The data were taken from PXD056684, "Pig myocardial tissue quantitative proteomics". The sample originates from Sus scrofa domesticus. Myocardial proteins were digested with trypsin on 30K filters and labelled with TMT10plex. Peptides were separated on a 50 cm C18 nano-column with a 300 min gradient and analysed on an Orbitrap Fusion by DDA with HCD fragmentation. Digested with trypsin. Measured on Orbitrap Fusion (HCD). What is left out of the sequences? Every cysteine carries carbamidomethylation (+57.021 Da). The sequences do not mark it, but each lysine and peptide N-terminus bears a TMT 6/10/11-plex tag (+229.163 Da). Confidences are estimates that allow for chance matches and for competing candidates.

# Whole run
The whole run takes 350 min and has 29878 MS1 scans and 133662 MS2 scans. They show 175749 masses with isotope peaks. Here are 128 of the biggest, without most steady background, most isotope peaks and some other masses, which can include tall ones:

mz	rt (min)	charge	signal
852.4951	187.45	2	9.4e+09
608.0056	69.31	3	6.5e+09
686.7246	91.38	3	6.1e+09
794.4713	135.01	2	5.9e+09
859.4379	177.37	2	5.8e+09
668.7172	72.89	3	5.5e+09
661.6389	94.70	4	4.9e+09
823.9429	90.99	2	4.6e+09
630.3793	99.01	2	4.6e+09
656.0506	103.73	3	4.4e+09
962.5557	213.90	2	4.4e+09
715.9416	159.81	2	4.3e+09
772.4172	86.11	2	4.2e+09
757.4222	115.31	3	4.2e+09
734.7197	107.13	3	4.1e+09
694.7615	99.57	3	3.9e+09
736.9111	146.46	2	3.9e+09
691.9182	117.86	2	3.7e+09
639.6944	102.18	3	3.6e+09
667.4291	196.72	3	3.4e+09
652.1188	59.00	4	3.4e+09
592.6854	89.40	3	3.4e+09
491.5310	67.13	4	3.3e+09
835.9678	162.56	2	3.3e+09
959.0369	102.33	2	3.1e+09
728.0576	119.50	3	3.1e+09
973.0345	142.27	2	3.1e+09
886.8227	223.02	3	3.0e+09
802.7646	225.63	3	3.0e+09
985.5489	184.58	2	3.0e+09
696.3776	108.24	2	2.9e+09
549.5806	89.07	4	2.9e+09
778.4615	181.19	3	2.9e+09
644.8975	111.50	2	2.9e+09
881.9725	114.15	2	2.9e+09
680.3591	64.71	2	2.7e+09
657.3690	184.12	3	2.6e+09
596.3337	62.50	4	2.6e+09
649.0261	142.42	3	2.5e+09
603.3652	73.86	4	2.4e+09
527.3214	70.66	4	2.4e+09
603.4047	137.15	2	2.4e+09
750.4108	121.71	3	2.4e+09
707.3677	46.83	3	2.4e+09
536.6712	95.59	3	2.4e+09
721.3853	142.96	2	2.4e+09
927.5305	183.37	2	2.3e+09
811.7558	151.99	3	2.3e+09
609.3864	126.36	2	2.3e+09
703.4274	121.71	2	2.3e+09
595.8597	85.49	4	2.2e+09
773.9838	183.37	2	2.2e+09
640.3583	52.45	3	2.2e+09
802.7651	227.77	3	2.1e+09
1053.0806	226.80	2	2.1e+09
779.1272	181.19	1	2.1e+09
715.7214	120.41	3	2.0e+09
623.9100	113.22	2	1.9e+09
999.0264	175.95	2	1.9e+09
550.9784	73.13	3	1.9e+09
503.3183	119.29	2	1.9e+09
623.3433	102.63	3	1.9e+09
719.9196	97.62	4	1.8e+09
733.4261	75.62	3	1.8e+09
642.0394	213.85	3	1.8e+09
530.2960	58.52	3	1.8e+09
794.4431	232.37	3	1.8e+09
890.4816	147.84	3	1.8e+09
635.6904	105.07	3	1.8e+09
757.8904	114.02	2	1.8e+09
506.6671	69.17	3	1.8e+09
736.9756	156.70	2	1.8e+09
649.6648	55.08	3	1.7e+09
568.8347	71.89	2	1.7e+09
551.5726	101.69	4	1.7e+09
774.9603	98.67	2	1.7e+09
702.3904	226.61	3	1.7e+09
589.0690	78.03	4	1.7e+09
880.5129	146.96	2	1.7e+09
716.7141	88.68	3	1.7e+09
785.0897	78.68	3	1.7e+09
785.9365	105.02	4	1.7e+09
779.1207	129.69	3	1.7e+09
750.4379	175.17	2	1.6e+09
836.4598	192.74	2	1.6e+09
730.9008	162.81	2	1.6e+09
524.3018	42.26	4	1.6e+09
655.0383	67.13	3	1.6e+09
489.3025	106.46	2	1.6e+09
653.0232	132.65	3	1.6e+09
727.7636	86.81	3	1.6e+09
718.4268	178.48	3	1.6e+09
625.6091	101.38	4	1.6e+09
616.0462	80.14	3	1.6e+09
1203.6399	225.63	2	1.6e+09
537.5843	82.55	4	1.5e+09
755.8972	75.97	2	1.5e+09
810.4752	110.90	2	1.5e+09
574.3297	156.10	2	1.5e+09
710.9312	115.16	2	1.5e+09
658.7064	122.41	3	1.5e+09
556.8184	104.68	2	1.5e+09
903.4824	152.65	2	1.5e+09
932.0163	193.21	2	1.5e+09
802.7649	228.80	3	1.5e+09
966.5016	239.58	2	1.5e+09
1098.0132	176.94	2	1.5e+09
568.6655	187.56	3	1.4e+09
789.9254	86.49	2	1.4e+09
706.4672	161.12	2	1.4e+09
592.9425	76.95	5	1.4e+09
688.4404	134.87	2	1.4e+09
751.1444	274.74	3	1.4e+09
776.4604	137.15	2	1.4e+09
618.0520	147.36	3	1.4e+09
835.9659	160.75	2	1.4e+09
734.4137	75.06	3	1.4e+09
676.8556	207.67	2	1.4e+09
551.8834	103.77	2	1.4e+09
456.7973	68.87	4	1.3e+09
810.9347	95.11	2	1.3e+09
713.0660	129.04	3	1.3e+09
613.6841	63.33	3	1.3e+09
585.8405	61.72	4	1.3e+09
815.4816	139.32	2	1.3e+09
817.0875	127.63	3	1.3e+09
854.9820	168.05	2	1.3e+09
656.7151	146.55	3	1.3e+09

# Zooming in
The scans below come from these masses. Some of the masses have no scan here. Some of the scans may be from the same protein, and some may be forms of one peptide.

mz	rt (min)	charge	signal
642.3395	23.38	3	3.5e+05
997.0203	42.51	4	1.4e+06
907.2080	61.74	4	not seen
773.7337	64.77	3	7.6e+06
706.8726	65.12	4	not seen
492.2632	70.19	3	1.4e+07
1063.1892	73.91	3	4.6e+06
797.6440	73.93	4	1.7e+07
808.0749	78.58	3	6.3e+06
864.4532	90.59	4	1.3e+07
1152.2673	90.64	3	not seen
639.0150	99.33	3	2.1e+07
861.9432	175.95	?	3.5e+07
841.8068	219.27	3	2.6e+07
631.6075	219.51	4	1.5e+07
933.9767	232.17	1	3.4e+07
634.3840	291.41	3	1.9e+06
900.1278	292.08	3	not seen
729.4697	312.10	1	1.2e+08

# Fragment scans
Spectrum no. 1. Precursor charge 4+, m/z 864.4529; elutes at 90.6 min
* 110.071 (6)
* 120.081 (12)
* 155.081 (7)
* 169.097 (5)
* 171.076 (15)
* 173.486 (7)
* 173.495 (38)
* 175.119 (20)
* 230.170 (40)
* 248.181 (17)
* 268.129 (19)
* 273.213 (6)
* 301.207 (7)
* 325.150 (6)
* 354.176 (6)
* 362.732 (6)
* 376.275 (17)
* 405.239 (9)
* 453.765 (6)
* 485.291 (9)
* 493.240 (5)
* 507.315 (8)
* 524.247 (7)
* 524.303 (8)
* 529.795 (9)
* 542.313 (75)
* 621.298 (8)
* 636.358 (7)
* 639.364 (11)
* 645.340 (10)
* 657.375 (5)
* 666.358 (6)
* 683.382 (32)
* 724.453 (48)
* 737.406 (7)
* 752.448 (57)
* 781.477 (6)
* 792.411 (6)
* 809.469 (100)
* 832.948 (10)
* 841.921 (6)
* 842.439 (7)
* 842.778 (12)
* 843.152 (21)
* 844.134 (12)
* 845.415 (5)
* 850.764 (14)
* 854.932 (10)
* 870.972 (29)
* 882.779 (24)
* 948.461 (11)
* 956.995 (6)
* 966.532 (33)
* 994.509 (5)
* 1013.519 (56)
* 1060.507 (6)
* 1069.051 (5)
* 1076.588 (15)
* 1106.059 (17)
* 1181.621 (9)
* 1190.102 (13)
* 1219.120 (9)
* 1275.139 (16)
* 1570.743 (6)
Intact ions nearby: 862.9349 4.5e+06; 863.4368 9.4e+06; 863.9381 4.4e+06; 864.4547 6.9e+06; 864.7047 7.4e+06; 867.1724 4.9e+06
ID: unassigned

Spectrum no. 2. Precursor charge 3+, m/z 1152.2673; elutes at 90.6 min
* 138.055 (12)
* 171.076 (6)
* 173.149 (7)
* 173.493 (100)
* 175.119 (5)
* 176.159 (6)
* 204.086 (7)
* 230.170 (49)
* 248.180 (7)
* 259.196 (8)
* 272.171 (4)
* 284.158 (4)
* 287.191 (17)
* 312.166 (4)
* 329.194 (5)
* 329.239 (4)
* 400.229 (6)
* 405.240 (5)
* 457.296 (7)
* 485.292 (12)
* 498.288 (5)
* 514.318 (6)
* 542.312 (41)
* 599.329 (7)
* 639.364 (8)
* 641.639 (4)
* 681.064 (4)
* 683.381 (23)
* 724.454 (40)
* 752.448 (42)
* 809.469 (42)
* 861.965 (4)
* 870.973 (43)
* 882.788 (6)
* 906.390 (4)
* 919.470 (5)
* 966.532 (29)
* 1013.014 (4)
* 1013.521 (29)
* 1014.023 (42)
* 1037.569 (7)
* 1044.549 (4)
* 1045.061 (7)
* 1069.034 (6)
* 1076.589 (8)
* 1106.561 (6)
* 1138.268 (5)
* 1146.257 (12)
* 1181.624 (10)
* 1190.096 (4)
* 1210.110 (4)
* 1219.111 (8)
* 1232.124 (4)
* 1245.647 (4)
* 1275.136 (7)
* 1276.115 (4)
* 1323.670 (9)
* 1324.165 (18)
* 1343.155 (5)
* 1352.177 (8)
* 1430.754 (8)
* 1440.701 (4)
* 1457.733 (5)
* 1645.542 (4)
ID: GPTGPIGPP(ox)GP(ox)AGQP(ox)GDKGESGAP(ox)GLP(ox)GIAGPR (possible)
Source protein: Collagen type III alpha 1 chain (COL3A1, A0A8D2BLC3), if the peptide is right
Marked peaks:
- int. P(ox)G, 171.076
- y1, 175.119
- whole tag, 230.170
- a1, 259.196
- y2, 272.171
- int. P(ox)GL, 284.158
- b1, 287.191
- y3-NH3, 312.166
- y3, 329.194
- y4, 400.229
- a3, 457.296
- b3, 485.292
- a4, 514.318
- b4, 542.312
- b5, 639.364
- y7, 683.381
- a6, 724.454
- b6, 752.448
- b7, 809.469
- y10, 966.532
- y11, 1037.569
- b18 2+, 1044.549
- b10, 1076.589
- precursor-H2O 3+, 1146.257
- y13, 1181.624
- y23 2+, 1190.096
- y24-NH3 2+, 1210.110
- y25 2+, 1275.136
- y26 2+, 1323.670
- y26 2+ 13C, 1324.165
- y27 2+, 1352.177

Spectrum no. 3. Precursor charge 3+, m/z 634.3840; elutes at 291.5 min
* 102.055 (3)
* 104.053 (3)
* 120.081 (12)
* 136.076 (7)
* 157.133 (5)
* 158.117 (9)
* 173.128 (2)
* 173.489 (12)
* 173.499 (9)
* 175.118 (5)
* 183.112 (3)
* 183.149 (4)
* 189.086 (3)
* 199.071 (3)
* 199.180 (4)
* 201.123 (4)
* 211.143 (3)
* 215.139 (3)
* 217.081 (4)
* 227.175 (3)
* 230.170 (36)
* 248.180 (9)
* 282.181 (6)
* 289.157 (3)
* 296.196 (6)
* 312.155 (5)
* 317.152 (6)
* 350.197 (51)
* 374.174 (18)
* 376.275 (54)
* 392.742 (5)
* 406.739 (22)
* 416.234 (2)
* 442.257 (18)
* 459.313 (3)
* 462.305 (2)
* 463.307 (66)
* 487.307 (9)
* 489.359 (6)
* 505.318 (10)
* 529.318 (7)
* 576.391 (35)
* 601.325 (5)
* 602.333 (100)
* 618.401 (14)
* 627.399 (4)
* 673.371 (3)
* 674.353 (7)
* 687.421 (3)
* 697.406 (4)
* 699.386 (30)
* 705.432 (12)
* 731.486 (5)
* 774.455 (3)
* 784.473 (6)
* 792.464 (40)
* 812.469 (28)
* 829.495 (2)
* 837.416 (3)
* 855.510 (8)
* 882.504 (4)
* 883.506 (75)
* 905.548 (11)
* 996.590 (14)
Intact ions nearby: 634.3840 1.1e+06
ID: SGLDPLAILSEISK (confident)
Source protein: Thyroid hormone receptor interactor 10 (TRIP10, A0A4X1VKJ1)
Marked peaks:
- imm E, 102.055
- int. LS-CO, 173.128
- int. LS-H2O, 183.112
- int. PL-CO, 183.149
- int. SE-CO, 189.086
- int. SE-H2O, 199.071
- int. IL-CO, 199.180
- int. LS, 201.123
- int. PL, 211.143
- int. SE, 217.081
- int. IL, 227.175
- whole tag, 230.170
- int. PLA, 282.181
- y1, 376.275
- a3, 459.313
- y2, 463.307
- b3, 487.307
- y3, 576.391
- b4, 602.333
- y4-H2O, 687.421
- b5, 699.386
- y4, 705.432
- y5-H2O, 774.455
- a6, 784.473
- y5, 792.464
- b6, 812.469
- a7, 855.510
- b7, 883.506
- y6, 905.548
- b8, 996.590

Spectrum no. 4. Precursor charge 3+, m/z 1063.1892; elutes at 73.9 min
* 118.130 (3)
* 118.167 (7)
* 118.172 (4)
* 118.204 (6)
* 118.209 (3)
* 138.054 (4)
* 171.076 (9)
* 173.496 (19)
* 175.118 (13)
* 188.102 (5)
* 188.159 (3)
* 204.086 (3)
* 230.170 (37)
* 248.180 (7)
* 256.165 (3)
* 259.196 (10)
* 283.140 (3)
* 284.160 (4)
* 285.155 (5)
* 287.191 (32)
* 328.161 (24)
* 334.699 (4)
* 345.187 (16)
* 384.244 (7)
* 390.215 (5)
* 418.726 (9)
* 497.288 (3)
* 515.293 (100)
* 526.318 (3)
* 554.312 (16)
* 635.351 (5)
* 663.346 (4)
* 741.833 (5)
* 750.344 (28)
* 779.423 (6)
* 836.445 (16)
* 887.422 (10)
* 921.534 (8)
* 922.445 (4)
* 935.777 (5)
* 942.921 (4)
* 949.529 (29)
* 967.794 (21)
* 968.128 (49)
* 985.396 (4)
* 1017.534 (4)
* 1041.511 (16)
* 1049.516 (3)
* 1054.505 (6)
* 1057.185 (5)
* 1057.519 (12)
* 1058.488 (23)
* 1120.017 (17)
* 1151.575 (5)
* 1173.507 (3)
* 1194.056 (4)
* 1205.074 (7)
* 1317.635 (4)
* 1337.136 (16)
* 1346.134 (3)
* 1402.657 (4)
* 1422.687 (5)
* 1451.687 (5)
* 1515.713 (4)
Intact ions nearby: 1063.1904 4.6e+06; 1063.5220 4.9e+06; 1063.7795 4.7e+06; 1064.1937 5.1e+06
ID: GPP(ox)GPQGLP(ox)GLAGAAGEP(ox)GRDGNP(ox)GSDGLP(ox)GR (possible)
Source protein: Collagen type III alpha 1 chain (COL3A1, A0A8D2BLC3), if the peptide is right
Marked peaks:
- int. P(ox)G, 171.076
- y1, 175.118
- whole tag, 230.170
- a1, 259.196
- int. GPQ, 283.140
- int. GLP(ox), 284.160
- b1, 287.191
- y3-NH3, 328.161
- y3, 345.187
- b2, 384.244
- b3, 497.288
- y5, 515.293
- a4, 526.318
- b4, 554.312
- y15-NH3 2+, 741.833
- y15 2+, 750.344
- b6, 779.423
- b7, 836.445
- y9, 887.422
- a8, 921.534
- y20 2+, 942.921
- b8, 949.529
- y31 3+, 967.794
- y31 3+ 13C, 968.128
- precursor-H2O 3+, 1057.185
- precursor-NH3 3+, 1057.519
- y11, 1058.488
- y24 2+, 1120.017
- y12, 1173.507
- y26 2+, 1205.074
- y28 2+, 1317.635
- b27 2+, 1337.136
- y29 2+, 1346.134
- y30 2+, 1402.657

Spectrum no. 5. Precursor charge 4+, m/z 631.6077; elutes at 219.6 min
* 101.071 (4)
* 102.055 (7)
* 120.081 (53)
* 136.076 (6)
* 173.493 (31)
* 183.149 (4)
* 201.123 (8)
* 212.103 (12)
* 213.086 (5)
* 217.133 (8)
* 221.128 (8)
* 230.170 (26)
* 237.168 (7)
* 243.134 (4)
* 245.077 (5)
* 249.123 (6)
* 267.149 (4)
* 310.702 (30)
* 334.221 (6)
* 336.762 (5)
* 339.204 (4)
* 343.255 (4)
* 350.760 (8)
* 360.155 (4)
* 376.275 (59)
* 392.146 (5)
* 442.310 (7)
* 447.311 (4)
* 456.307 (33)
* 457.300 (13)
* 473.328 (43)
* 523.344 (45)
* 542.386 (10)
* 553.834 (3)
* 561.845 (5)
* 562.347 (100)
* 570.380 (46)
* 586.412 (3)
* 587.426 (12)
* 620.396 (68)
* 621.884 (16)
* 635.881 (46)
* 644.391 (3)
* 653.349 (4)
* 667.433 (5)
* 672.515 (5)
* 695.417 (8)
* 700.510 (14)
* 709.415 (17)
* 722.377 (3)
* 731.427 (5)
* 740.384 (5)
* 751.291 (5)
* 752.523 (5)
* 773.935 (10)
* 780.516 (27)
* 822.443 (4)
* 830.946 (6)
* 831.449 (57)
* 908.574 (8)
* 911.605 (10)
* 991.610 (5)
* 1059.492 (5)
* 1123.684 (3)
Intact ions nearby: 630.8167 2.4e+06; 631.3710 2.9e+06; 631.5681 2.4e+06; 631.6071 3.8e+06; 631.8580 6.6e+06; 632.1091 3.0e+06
ID: KIPNPDFFEDLEPFK (confident)
Source protein: Calnexin (A0A8D1Y8U3)
Marked peaks:
- imm E, 102.055
- imm F, 120.081
- int. PN, 212.103
- int. PD, 213.086
- whole tag, 230.170
- int. LE, 243.134
- int. ED, 245.077
- y3 2+, 310.702
- b2 2+, 350.760
- int. PDF, 360.155
- y1, 376.275
- int. FED, 392.146
- b4 2+, 456.307
- y2, 523.344
- b6-NH3 2+, 553.834
- b6 2+, 562.347
- b1, 587.426
- y3, 620.396
- b7 2+, 635.881
- a2, 672.515
- b2, 700.510
- b8 2+, 709.415
- y4-H2O, 731.427
- int. PDFFED, 751.291
- b9 2+, 773.935
- b10-H2O 2+, 822.443
- b10 2+, 831.449
- b4, 911.605
- b6, 1123.684

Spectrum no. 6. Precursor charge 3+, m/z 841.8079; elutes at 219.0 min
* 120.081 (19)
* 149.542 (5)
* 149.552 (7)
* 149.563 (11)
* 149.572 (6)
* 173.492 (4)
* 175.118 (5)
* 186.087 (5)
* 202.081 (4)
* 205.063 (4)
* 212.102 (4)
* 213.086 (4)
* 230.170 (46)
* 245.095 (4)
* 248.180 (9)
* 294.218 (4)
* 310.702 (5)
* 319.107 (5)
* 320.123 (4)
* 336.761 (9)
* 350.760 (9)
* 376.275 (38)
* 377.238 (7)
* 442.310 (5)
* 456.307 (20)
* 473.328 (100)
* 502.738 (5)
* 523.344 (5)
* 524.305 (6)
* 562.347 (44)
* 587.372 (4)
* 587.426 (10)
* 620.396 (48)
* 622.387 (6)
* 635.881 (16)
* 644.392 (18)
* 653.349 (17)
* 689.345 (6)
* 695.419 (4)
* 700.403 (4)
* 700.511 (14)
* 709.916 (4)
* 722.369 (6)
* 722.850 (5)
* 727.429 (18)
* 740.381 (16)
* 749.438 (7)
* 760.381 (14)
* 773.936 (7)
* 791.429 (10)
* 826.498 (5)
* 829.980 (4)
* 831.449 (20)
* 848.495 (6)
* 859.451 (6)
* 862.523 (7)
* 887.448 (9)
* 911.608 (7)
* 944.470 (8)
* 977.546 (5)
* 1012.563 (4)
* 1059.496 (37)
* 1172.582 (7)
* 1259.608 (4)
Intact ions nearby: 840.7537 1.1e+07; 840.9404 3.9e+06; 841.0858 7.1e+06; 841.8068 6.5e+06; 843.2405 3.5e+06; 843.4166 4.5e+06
Same neutral mass as scan 5, in a different charge state. Shared peaks include scan 5's b6 2+, b7 2+, b9 2+, b10 2+, y1, y2, y3 and y3 2+.
ID: KIPNPDFFEDLEPFK (confident)
Source protein: Calnexin (A0A8D1Y8U3)
Marked peaks:
- imm F, 120.081
- whole tag, 230.170
- b1 2+, 294.218
- y3 2+, 310.702
- b2 2+, 350.760
- y1, 376.275
- b4 2+, 456.307
- y2, 523.344
- b6 2+, 562.347
- b1, 587.426
- y3, 620.396
- b7 2+, 635.881
- b8-H2O 2+, 700.403
- b2, 700.511
- y4, 749.438
- b9 2+, 773.936
- b10 2+, 831.449
- y5, 862.523
- b4, 911.608
- y6, 977.546

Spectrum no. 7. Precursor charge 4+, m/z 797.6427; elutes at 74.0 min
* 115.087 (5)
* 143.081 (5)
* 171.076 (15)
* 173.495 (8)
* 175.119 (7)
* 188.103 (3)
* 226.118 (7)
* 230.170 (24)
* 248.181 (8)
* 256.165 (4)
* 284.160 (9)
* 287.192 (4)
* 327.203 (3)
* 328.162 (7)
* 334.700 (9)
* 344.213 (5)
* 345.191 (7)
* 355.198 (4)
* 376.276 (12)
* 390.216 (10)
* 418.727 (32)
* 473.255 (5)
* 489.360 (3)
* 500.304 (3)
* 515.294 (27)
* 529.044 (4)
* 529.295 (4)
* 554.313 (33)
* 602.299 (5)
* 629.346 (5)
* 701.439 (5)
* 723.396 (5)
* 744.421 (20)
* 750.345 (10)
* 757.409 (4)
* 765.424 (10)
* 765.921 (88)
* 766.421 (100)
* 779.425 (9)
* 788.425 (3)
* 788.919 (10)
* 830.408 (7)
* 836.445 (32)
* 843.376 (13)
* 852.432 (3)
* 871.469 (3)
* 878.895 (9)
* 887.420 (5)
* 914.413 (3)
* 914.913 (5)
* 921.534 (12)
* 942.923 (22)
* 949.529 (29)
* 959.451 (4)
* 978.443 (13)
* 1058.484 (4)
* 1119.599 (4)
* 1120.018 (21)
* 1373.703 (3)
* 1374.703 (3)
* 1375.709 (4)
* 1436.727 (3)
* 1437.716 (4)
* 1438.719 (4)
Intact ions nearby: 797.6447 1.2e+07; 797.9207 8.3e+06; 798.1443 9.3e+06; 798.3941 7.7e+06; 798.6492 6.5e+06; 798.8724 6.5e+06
ID: GPP(ox)GPQGLP(ox)GLAGAAGEP(ox)GRDGNP(ox)GSDGLP(ox)GR (likely)
Source protein: Collagen type III alpha 1 chain (COL3A1, A0A8D2BLC3), if the peptide is right
Marked peaks:
- y1, 175.119
- whole tag, 230.170
- int. GLP(ox), 284.160
- b1, 287.192
- y3-NH3, 328.162
- y3, 345.191
- int. P(ox)GLA, 355.198
- y5, 515.294
- b4, 554.313
- y15 2+, 750.345
- b6, 779.425
- b7, 836.445
- y17 2+, 843.376
- y18 2+, 878.895
- y9, 887.420
- y19 2+, 914.413
- y19 2+ 13C, 914.913
- a8, 921.534
- y20 2+, 942.923
- b8, 949.529
- y21 2+, 978.443
- y11, 1058.484
- b10, 1119.599
- y24 2+, 1120.018

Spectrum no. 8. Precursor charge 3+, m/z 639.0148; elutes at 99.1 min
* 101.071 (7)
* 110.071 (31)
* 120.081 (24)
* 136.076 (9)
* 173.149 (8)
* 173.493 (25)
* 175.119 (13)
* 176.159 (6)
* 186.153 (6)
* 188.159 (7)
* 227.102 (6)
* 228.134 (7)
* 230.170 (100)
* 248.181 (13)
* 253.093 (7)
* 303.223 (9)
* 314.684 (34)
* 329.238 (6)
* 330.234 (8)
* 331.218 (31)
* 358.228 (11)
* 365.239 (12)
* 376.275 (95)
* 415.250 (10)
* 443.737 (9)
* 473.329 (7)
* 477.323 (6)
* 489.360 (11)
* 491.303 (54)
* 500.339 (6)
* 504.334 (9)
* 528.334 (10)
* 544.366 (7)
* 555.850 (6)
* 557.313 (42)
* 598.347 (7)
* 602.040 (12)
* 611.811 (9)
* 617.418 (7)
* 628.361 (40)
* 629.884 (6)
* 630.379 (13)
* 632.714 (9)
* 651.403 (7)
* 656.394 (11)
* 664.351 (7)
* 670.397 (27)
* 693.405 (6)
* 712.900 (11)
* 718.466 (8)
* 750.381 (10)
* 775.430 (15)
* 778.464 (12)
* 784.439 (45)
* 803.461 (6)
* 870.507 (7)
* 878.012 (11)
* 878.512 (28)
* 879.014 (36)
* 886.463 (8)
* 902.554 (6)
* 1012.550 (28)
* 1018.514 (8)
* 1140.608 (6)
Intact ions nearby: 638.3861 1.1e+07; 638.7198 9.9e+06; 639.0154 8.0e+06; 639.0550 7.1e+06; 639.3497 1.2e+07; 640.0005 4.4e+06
ID: TPELNLDQFHDK (confident)
Source protein: Calnexin (A0A8D1Y8U3)
Marked peaks:
- imm Q, 101.071
- imm H, 110.071
- imm F, 120.081
- int. PE, 227.102
- int. LN, 228.134
- whole tag, 230.170
- int. HD, 253.093
- a1, 303.223
- y3 2+, 314.684
- b1, 331.218
- y1, 376.275
- y5-NH3 2+, 443.737
- y2, 491.303
- b3, 557.313
- y3, 628.361
- b4, 670.397
- y4, 775.430
- b5, 784.439
- y5-NH3, 886.463
- b7, 1012.550
- y6, 1018.514
- b8, 1140.608

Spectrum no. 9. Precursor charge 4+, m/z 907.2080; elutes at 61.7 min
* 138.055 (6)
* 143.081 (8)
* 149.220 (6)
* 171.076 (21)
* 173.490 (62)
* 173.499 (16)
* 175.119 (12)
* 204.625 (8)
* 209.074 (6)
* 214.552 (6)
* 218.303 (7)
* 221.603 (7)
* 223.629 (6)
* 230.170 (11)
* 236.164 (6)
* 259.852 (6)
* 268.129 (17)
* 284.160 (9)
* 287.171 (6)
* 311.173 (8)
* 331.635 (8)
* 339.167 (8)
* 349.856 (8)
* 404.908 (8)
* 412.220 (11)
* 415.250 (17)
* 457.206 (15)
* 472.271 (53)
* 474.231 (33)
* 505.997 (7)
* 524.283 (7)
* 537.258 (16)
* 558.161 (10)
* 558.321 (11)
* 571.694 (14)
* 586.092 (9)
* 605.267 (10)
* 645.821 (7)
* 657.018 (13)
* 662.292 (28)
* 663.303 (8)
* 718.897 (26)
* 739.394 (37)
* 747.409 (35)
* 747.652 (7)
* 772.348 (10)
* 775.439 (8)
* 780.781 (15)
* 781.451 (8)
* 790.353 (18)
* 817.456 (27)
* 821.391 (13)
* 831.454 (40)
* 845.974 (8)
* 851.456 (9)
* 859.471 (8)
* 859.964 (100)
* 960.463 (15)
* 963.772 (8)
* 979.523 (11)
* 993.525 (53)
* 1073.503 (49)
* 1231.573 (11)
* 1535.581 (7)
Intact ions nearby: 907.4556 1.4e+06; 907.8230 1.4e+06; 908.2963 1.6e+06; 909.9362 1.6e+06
ID: GGAGPP(ox)GPEGGKGPAGP(ox)PGPP(ox)GAAGTP(ox)GLQGMP(ox)GER (unlikely); or GGAGP(ox)PGPEGGKGPAGPP(ox)GPP(ox)GAAGTP(ox)GLQGMP(ox)GER (unlikely)
Source protein: Collagen type III alpha 1 chain (COL3A1, A0A8D2BLC3), if the peptide is right
Marked peaks (best match):
- int. AA, 143.081
- int. P(ox)G, 171.076
- y1, 175.119
- whole tag, 230.170
- int. GPP(ox), 268.129
- int. P(ox)GL, 284.160
- int. AGPP(ox), 339.167
- int. P(ox)GLQ, 412.220
- b3, 415.250
- y4-NH3, 457.206
- b4, 472.271
- y4, 474.231
- y10 2+, 537.258
- y5, 605.267
- y6, 662.292
- b12 2+, 718.897
- b7, 739.394
- b13 2+, 747.409
- y7, 790.353
- b15 2+, 831.454
- b16-NH3 2+, 851.456
- b16 2+, 859.964
- y9, 960.463
- b19 2+, 993.525
- y10, 1073.503
- y12, 1231.573

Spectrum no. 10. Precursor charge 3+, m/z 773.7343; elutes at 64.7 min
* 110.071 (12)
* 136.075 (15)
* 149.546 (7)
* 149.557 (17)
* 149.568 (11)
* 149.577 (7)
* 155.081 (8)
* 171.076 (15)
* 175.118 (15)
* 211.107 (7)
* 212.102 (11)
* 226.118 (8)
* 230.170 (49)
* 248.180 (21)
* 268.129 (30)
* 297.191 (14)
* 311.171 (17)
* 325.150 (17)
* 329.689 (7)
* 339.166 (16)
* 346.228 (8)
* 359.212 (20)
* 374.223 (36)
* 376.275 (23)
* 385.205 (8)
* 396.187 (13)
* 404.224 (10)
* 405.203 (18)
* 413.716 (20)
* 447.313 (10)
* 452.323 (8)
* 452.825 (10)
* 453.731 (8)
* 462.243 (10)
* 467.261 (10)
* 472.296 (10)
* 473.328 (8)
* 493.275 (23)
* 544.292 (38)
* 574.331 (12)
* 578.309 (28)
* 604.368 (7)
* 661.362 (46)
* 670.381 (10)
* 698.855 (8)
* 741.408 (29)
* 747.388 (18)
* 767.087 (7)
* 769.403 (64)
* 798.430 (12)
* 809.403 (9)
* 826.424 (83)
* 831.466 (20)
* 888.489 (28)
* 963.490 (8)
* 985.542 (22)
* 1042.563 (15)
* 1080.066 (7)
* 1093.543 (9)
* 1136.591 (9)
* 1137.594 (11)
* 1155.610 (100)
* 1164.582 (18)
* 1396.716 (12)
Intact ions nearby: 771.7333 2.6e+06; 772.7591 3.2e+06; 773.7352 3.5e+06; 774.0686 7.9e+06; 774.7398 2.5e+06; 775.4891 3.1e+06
ID: GSP(ox)GPQGPP(ox)GAP(ox)GPGGISGITGAR (likely)
Source protein: Collagen type III alpha 1 chain (COL3A1, A0A8D2BLC3), if the peptide is right
Marked peaks:
- int. GP, 155.081
- int. P(ox)G, 171.076
- y1, 175.118
- int. PP(ox), 211.107
- int. GPG, 212.102
- int. PQ, 226.118
- whole tag, 230.170
- int. P(ox)GP, 268.129
- int. GPP(ox)G, 325.150
- int. PP(ox)GA, 339.166
- a2, 346.228
- b2, 374.223
- int. P(ox)GPQ, 396.187
- y4, 404.224
- y11 2+, 493.275
- b4, 544.292
- y6, 574.331
- y13 2+, 578.309
- y7, 661.362
- y16 2+, 698.855
- a6, 741.408
- y17 2+, 747.388
- b6, 769.403
- a7, 798.430
- b7-NH3, 809.403
- b7, 826.424
- y9, 831.466
- y10, 888.489
- y11, 985.542
- y12, 1042.563
- b10, 1093.543
- a11, 1136.591
- y13-H2O, 1137.594
- y13, 1155.610
- b11, 1164.582
- y16, 1396.716

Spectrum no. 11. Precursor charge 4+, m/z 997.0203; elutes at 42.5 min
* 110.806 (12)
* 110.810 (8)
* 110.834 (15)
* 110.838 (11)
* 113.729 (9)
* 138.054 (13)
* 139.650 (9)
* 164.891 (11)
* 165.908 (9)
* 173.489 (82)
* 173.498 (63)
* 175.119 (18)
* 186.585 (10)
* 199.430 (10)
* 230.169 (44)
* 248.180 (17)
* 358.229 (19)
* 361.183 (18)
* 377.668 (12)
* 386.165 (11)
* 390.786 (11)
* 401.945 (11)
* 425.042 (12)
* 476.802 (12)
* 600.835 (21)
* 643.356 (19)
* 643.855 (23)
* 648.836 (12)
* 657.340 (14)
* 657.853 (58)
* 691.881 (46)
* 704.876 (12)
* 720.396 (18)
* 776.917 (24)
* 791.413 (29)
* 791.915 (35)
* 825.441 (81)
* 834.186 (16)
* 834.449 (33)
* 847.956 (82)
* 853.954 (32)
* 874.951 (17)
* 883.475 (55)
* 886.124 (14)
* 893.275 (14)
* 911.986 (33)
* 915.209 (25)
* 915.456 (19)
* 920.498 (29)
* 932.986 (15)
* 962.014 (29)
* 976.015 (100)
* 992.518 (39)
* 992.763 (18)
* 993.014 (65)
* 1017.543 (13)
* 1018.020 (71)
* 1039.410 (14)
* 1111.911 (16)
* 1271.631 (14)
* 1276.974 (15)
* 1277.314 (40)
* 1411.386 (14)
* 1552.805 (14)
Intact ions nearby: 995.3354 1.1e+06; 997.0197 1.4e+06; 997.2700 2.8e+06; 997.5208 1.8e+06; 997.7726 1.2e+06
ID: GAP(ox)GEKGEGGPP(ox)GIAGQP(ox)GGTGPP(ox)GPP(ox)GP(ox)QGVKGER (possible); or GAP(ox)GEKGEGGPP(ox)GIAGQP(ox)GGTGPP(ox)GP(ox)P(ox)GPQGVKGER (unlikely)
Source protein: Collagen type III alpha 1 chain (COL3A1, A0A8D2BLC3), if the peptide is right
Marked peaks (best match):
- y1, 175.119
- whole tag, 230.169
- b2, 358.229
- y3, 361.183
- int. P(ox)GGTG, 386.165
- b8 2+, 600.835
- y10 2+, 643.356
- y10 2+ 13C, 643.855
- b5, 657.340
- b10 2+, 657.853
- y11 2+, 691.881
- y12 2+, 720.396
- y13 2+, 776.917
- b13 2+, 791.413
- b13 2+ 13C, 791.915
- y14 2+, 825.441
- b14 2+, 847.956
- y15 2+, 853.954
- b15 2+, 883.475
- b16 2+, 911.986
- y17 2+, 932.986
- b17 2+, 976.015
- precursor-H2O 4+, 992.518
- precursor-NH3 4+, 992.763
- precursor-NH3 4+ 13C, 993.014
- y19 2+, 1018.020

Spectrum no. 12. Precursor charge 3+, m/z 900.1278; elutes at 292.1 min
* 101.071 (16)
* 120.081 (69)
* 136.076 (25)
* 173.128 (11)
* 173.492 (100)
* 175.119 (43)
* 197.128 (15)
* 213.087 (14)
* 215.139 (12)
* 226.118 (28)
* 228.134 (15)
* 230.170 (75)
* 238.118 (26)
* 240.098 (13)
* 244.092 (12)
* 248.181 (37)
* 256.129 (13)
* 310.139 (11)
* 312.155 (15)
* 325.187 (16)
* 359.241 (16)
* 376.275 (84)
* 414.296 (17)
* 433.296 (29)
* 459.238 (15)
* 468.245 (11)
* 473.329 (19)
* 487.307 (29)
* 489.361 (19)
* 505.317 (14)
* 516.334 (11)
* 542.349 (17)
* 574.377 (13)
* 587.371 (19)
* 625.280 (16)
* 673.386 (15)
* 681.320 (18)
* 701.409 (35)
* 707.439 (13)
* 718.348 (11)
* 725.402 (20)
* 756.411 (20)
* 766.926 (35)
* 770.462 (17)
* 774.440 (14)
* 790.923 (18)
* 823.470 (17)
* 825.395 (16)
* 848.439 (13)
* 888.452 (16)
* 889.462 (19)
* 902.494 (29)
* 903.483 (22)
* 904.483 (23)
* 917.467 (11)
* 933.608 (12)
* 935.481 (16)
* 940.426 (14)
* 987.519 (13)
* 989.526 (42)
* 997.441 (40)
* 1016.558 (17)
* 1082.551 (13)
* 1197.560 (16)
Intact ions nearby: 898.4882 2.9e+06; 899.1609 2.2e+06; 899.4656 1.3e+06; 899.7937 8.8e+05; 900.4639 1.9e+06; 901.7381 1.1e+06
ID: FSQQQSFVQLLQEVNDFAGQR (possible)
Source protein: Thyroid hormone receptor interactor 10 (TRIP10, A0A4X1VKJ1), if the peptide is right
Marked peaks:
- imm Q, 101.071
- imm F, 120.081
- y1, 175.119
- whole tag, 230.170
- b5, 848.439
- b6-H2O, 917.467
- b6, 935.481
- b7, 1082.551

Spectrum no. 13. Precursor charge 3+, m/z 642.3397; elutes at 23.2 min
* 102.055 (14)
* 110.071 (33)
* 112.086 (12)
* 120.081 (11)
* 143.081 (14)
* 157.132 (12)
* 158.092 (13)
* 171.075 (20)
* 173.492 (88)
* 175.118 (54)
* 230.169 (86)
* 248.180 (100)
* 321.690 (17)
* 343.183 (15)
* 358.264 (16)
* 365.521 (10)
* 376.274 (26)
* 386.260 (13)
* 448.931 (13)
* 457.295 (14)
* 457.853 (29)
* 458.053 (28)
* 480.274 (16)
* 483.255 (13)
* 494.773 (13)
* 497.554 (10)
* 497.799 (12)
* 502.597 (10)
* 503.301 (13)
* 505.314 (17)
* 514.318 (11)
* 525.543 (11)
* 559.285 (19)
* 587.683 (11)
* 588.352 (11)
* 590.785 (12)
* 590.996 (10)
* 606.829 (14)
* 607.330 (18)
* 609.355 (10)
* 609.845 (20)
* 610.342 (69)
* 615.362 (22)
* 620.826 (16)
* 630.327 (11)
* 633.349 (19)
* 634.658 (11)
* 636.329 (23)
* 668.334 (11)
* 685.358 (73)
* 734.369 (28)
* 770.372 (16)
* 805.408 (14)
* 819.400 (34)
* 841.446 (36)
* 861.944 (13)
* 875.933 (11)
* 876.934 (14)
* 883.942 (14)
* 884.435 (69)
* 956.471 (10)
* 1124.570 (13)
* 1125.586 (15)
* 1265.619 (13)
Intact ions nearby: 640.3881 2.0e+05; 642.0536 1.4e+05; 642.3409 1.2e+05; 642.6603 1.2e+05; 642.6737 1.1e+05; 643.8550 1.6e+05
ID: GVAGEP(ox)GRDGVP(ox)GGP(ox)GLR (likely)
Source protein: Collagen type III alpha 1 chain (COL3A1, A0A8D2BLC3), if the peptide is right
Marked peaks:
- imm E, 102.055
- imm R-NH3, 112.086
- y1-NH3, 158.092
- y1, 175.118
- whole tag, 230.169
- y7 2+, 343.183
- a2, 358.264
- b2, 386.260
- b3, 457.295
- b4, 514.318
- b11 2+, 620.826
- precursor-H2O 3+, 636.329
- y7-NH3, 668.334
- y7, 685.358
- b14 2+, 734.369
- y16 2+, 770.372
- b16 2+, 819.400
- y9, 841.446
- b17 2+, 875.933
- y10, 956.471
- y13-NH3, 1265.619

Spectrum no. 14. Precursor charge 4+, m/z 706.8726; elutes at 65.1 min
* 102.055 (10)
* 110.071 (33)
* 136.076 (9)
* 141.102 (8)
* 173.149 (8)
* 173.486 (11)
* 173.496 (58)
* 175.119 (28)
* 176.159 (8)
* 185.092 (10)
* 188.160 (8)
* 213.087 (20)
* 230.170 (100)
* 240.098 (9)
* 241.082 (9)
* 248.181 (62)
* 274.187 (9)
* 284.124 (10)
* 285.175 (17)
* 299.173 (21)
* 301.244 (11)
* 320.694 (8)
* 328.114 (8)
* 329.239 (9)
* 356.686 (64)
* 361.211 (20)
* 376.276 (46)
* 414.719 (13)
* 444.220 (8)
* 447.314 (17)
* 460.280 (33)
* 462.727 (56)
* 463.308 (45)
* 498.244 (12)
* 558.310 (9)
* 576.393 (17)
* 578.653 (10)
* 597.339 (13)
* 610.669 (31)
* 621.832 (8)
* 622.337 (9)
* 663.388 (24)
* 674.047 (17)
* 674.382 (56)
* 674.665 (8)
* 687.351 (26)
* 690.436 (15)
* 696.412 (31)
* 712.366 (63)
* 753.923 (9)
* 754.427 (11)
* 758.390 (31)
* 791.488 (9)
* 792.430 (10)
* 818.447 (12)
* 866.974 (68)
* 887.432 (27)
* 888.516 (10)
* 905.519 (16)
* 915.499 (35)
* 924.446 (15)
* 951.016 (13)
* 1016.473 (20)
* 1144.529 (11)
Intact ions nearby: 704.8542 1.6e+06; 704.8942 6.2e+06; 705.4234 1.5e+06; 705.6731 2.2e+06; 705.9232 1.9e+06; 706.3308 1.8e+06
ID: MVHDPDAPPEDKELESEAK (confident)
Source protein: Phosphatidate cytidylyltransferase (CDS2, A0A8D1SE74)
Marked peaks:
- imm E, 102.055
- imm H, 110.071
- int. DP-CO, 185.092
- int. DP, 213.087
- whole tag, 230.170
- int. PDA, 284.124
- b3 2+, 299.173
- int. DPD, 328.114
- b4 2+, 356.686
- b1, 361.211
- y1, 376.276
- y2, 447.314
- b2, 460.280
- b6 2+, 462.727
- b7 2+, 498.244
- b3, 597.339
- y12 3+, 610.669
- y4, 663.388
- y8 2+, 696.412
- b4, 712.366
- y9 2+, 753.923
- y9 2+ 13C, 754.427
- y5, 792.430
- y10 2+, 818.447
- y11 2+, 866.974
- y6, 905.519
- y12 2+, 915.499
- b6, 924.446
- y13 2+, 951.016

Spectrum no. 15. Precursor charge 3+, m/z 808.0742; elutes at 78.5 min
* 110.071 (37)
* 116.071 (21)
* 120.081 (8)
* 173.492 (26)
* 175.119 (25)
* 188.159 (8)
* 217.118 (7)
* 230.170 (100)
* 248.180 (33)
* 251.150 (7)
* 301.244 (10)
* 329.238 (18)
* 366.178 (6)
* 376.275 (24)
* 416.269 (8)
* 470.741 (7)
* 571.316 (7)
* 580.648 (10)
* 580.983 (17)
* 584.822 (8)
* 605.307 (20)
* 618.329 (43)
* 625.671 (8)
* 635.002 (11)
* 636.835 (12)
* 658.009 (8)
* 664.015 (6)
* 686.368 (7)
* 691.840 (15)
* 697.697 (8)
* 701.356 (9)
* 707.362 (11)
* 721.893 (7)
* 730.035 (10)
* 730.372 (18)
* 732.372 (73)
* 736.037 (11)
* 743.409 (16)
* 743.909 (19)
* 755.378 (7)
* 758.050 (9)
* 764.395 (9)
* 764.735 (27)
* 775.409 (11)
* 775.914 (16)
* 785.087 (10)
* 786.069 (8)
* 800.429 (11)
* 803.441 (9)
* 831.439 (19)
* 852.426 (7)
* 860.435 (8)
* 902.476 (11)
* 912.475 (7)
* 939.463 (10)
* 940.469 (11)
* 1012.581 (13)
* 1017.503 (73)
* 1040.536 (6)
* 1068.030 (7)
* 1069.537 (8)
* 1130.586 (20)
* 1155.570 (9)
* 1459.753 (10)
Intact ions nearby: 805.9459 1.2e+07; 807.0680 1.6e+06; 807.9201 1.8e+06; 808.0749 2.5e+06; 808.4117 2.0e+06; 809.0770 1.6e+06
ID: VSSDNVADLHDKYSESTP (confident)
Source protein: Proteasome subunit beta (PSMB5, A0A4X1V3T5)
Marked peaks:
- imm H, 110.071
- y1, 116.071
- y2, 217.118
- whole tag, 230.170
- a1, 301.244
- b1, 329.238
- int. DLH, 366.178
- b2, 416.269
- b4, 618.329
- b11 2+, 691.840
- b5, 732.372
- a6, 803.441
- b6, 831.439
- b7, 902.476
- b8, 1017.503
- y7, 1040.536
- b9, 1130.586
- y8, 1155.570

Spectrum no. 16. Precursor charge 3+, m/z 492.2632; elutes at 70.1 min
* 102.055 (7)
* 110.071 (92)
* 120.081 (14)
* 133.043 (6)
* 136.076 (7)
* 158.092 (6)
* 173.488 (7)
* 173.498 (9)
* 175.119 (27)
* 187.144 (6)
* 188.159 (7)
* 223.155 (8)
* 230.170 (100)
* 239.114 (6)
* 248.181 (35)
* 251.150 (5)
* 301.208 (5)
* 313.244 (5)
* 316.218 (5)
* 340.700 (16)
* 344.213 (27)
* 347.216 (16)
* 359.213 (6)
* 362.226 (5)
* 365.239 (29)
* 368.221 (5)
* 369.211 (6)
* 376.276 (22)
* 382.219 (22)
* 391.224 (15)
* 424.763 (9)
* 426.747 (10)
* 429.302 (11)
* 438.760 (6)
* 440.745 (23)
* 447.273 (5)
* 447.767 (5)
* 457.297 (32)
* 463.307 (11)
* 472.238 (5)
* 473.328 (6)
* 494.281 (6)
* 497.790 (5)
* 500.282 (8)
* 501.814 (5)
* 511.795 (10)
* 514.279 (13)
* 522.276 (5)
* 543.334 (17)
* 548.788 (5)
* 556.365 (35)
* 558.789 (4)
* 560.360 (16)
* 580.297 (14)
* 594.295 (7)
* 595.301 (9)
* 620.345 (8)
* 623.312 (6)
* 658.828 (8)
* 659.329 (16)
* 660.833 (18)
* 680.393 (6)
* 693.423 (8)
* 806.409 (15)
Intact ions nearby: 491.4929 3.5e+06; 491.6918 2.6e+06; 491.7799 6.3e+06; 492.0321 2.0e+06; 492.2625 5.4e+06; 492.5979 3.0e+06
ID: no reliable match

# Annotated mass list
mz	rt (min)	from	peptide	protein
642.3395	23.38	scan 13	GVAGEP(ox)GRDGVP(ox)GGP(ox)GLR (uncertain)	COL3A1, if the peptide is right
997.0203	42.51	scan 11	GAP(ox)GEKGEGGPP(ox)GIAGQP(ox)GGTGPP(ox)GPP(ox)GP(ox)QGVKGER (uncertain)	COL3A1, if the peptide is right
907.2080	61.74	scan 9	GGAGPP(ox)GPEGGKGPAGP(ox)PGPP(ox)GAAGTP(ox)GLQGMP(ox)GER (only a guess)	COL3A1, if the peptide is right
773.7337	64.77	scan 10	GSP(ox)GPQGPP(ox)GAP(ox)GPGGISGITGAR (uncertain)	COL3A1, if the peptide is right
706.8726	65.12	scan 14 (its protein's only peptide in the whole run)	MVHDPDAPPEDKELESEAK	CDS2 (rests on one peptide)
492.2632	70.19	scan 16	unknown	-
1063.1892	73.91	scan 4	GPP(ox)GPQGLP(ox)GLAGAAGEP(ox)GRDGNP(ox)GSDGLP(ox)GR (only a guess)	COL3A1, if the peptide is right
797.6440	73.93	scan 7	GPP(ox)GPQGLP(ox)GLAGAAGEP(ox)GRDGNP(ox)GSDGLP(ox)GR (uncertain)	COL3A1, if the peptide is right
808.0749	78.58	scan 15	VSSDNVADLHDKYSESTP	PSMB5
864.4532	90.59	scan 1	unknown	-
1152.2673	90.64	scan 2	GPTGPIGPP(ox)GP(ox)AGQP(ox)GDKGESGAP(ox)GLP(ox)GIAGPR (uncertain)	COL3A1, if the peptide is right
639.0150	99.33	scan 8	TPELNLDQFHDK	Calnexin (A0A8D1Y8U3)
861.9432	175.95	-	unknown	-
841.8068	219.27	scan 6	KIPNPDFFEDLEPFK	Calnexin (A0A8D1Y8U3)
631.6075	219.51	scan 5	KIPNPDFFEDLEPFK	Calnexin (A0A8D1Y8U3)
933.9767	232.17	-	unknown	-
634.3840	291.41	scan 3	SGLDPLAILSEISK	TRIP10
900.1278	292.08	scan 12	FSQQQSFVQLLQEVNDFAGQR (only a guess)	TRIP10, if the peptide is right
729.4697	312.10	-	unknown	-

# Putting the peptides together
- Scans 5, 6 and 8: 2 peptides of Calnexin (A0A8D1Y8U3). These scans cover residues 172-183 and 402-416 of its 596 residues.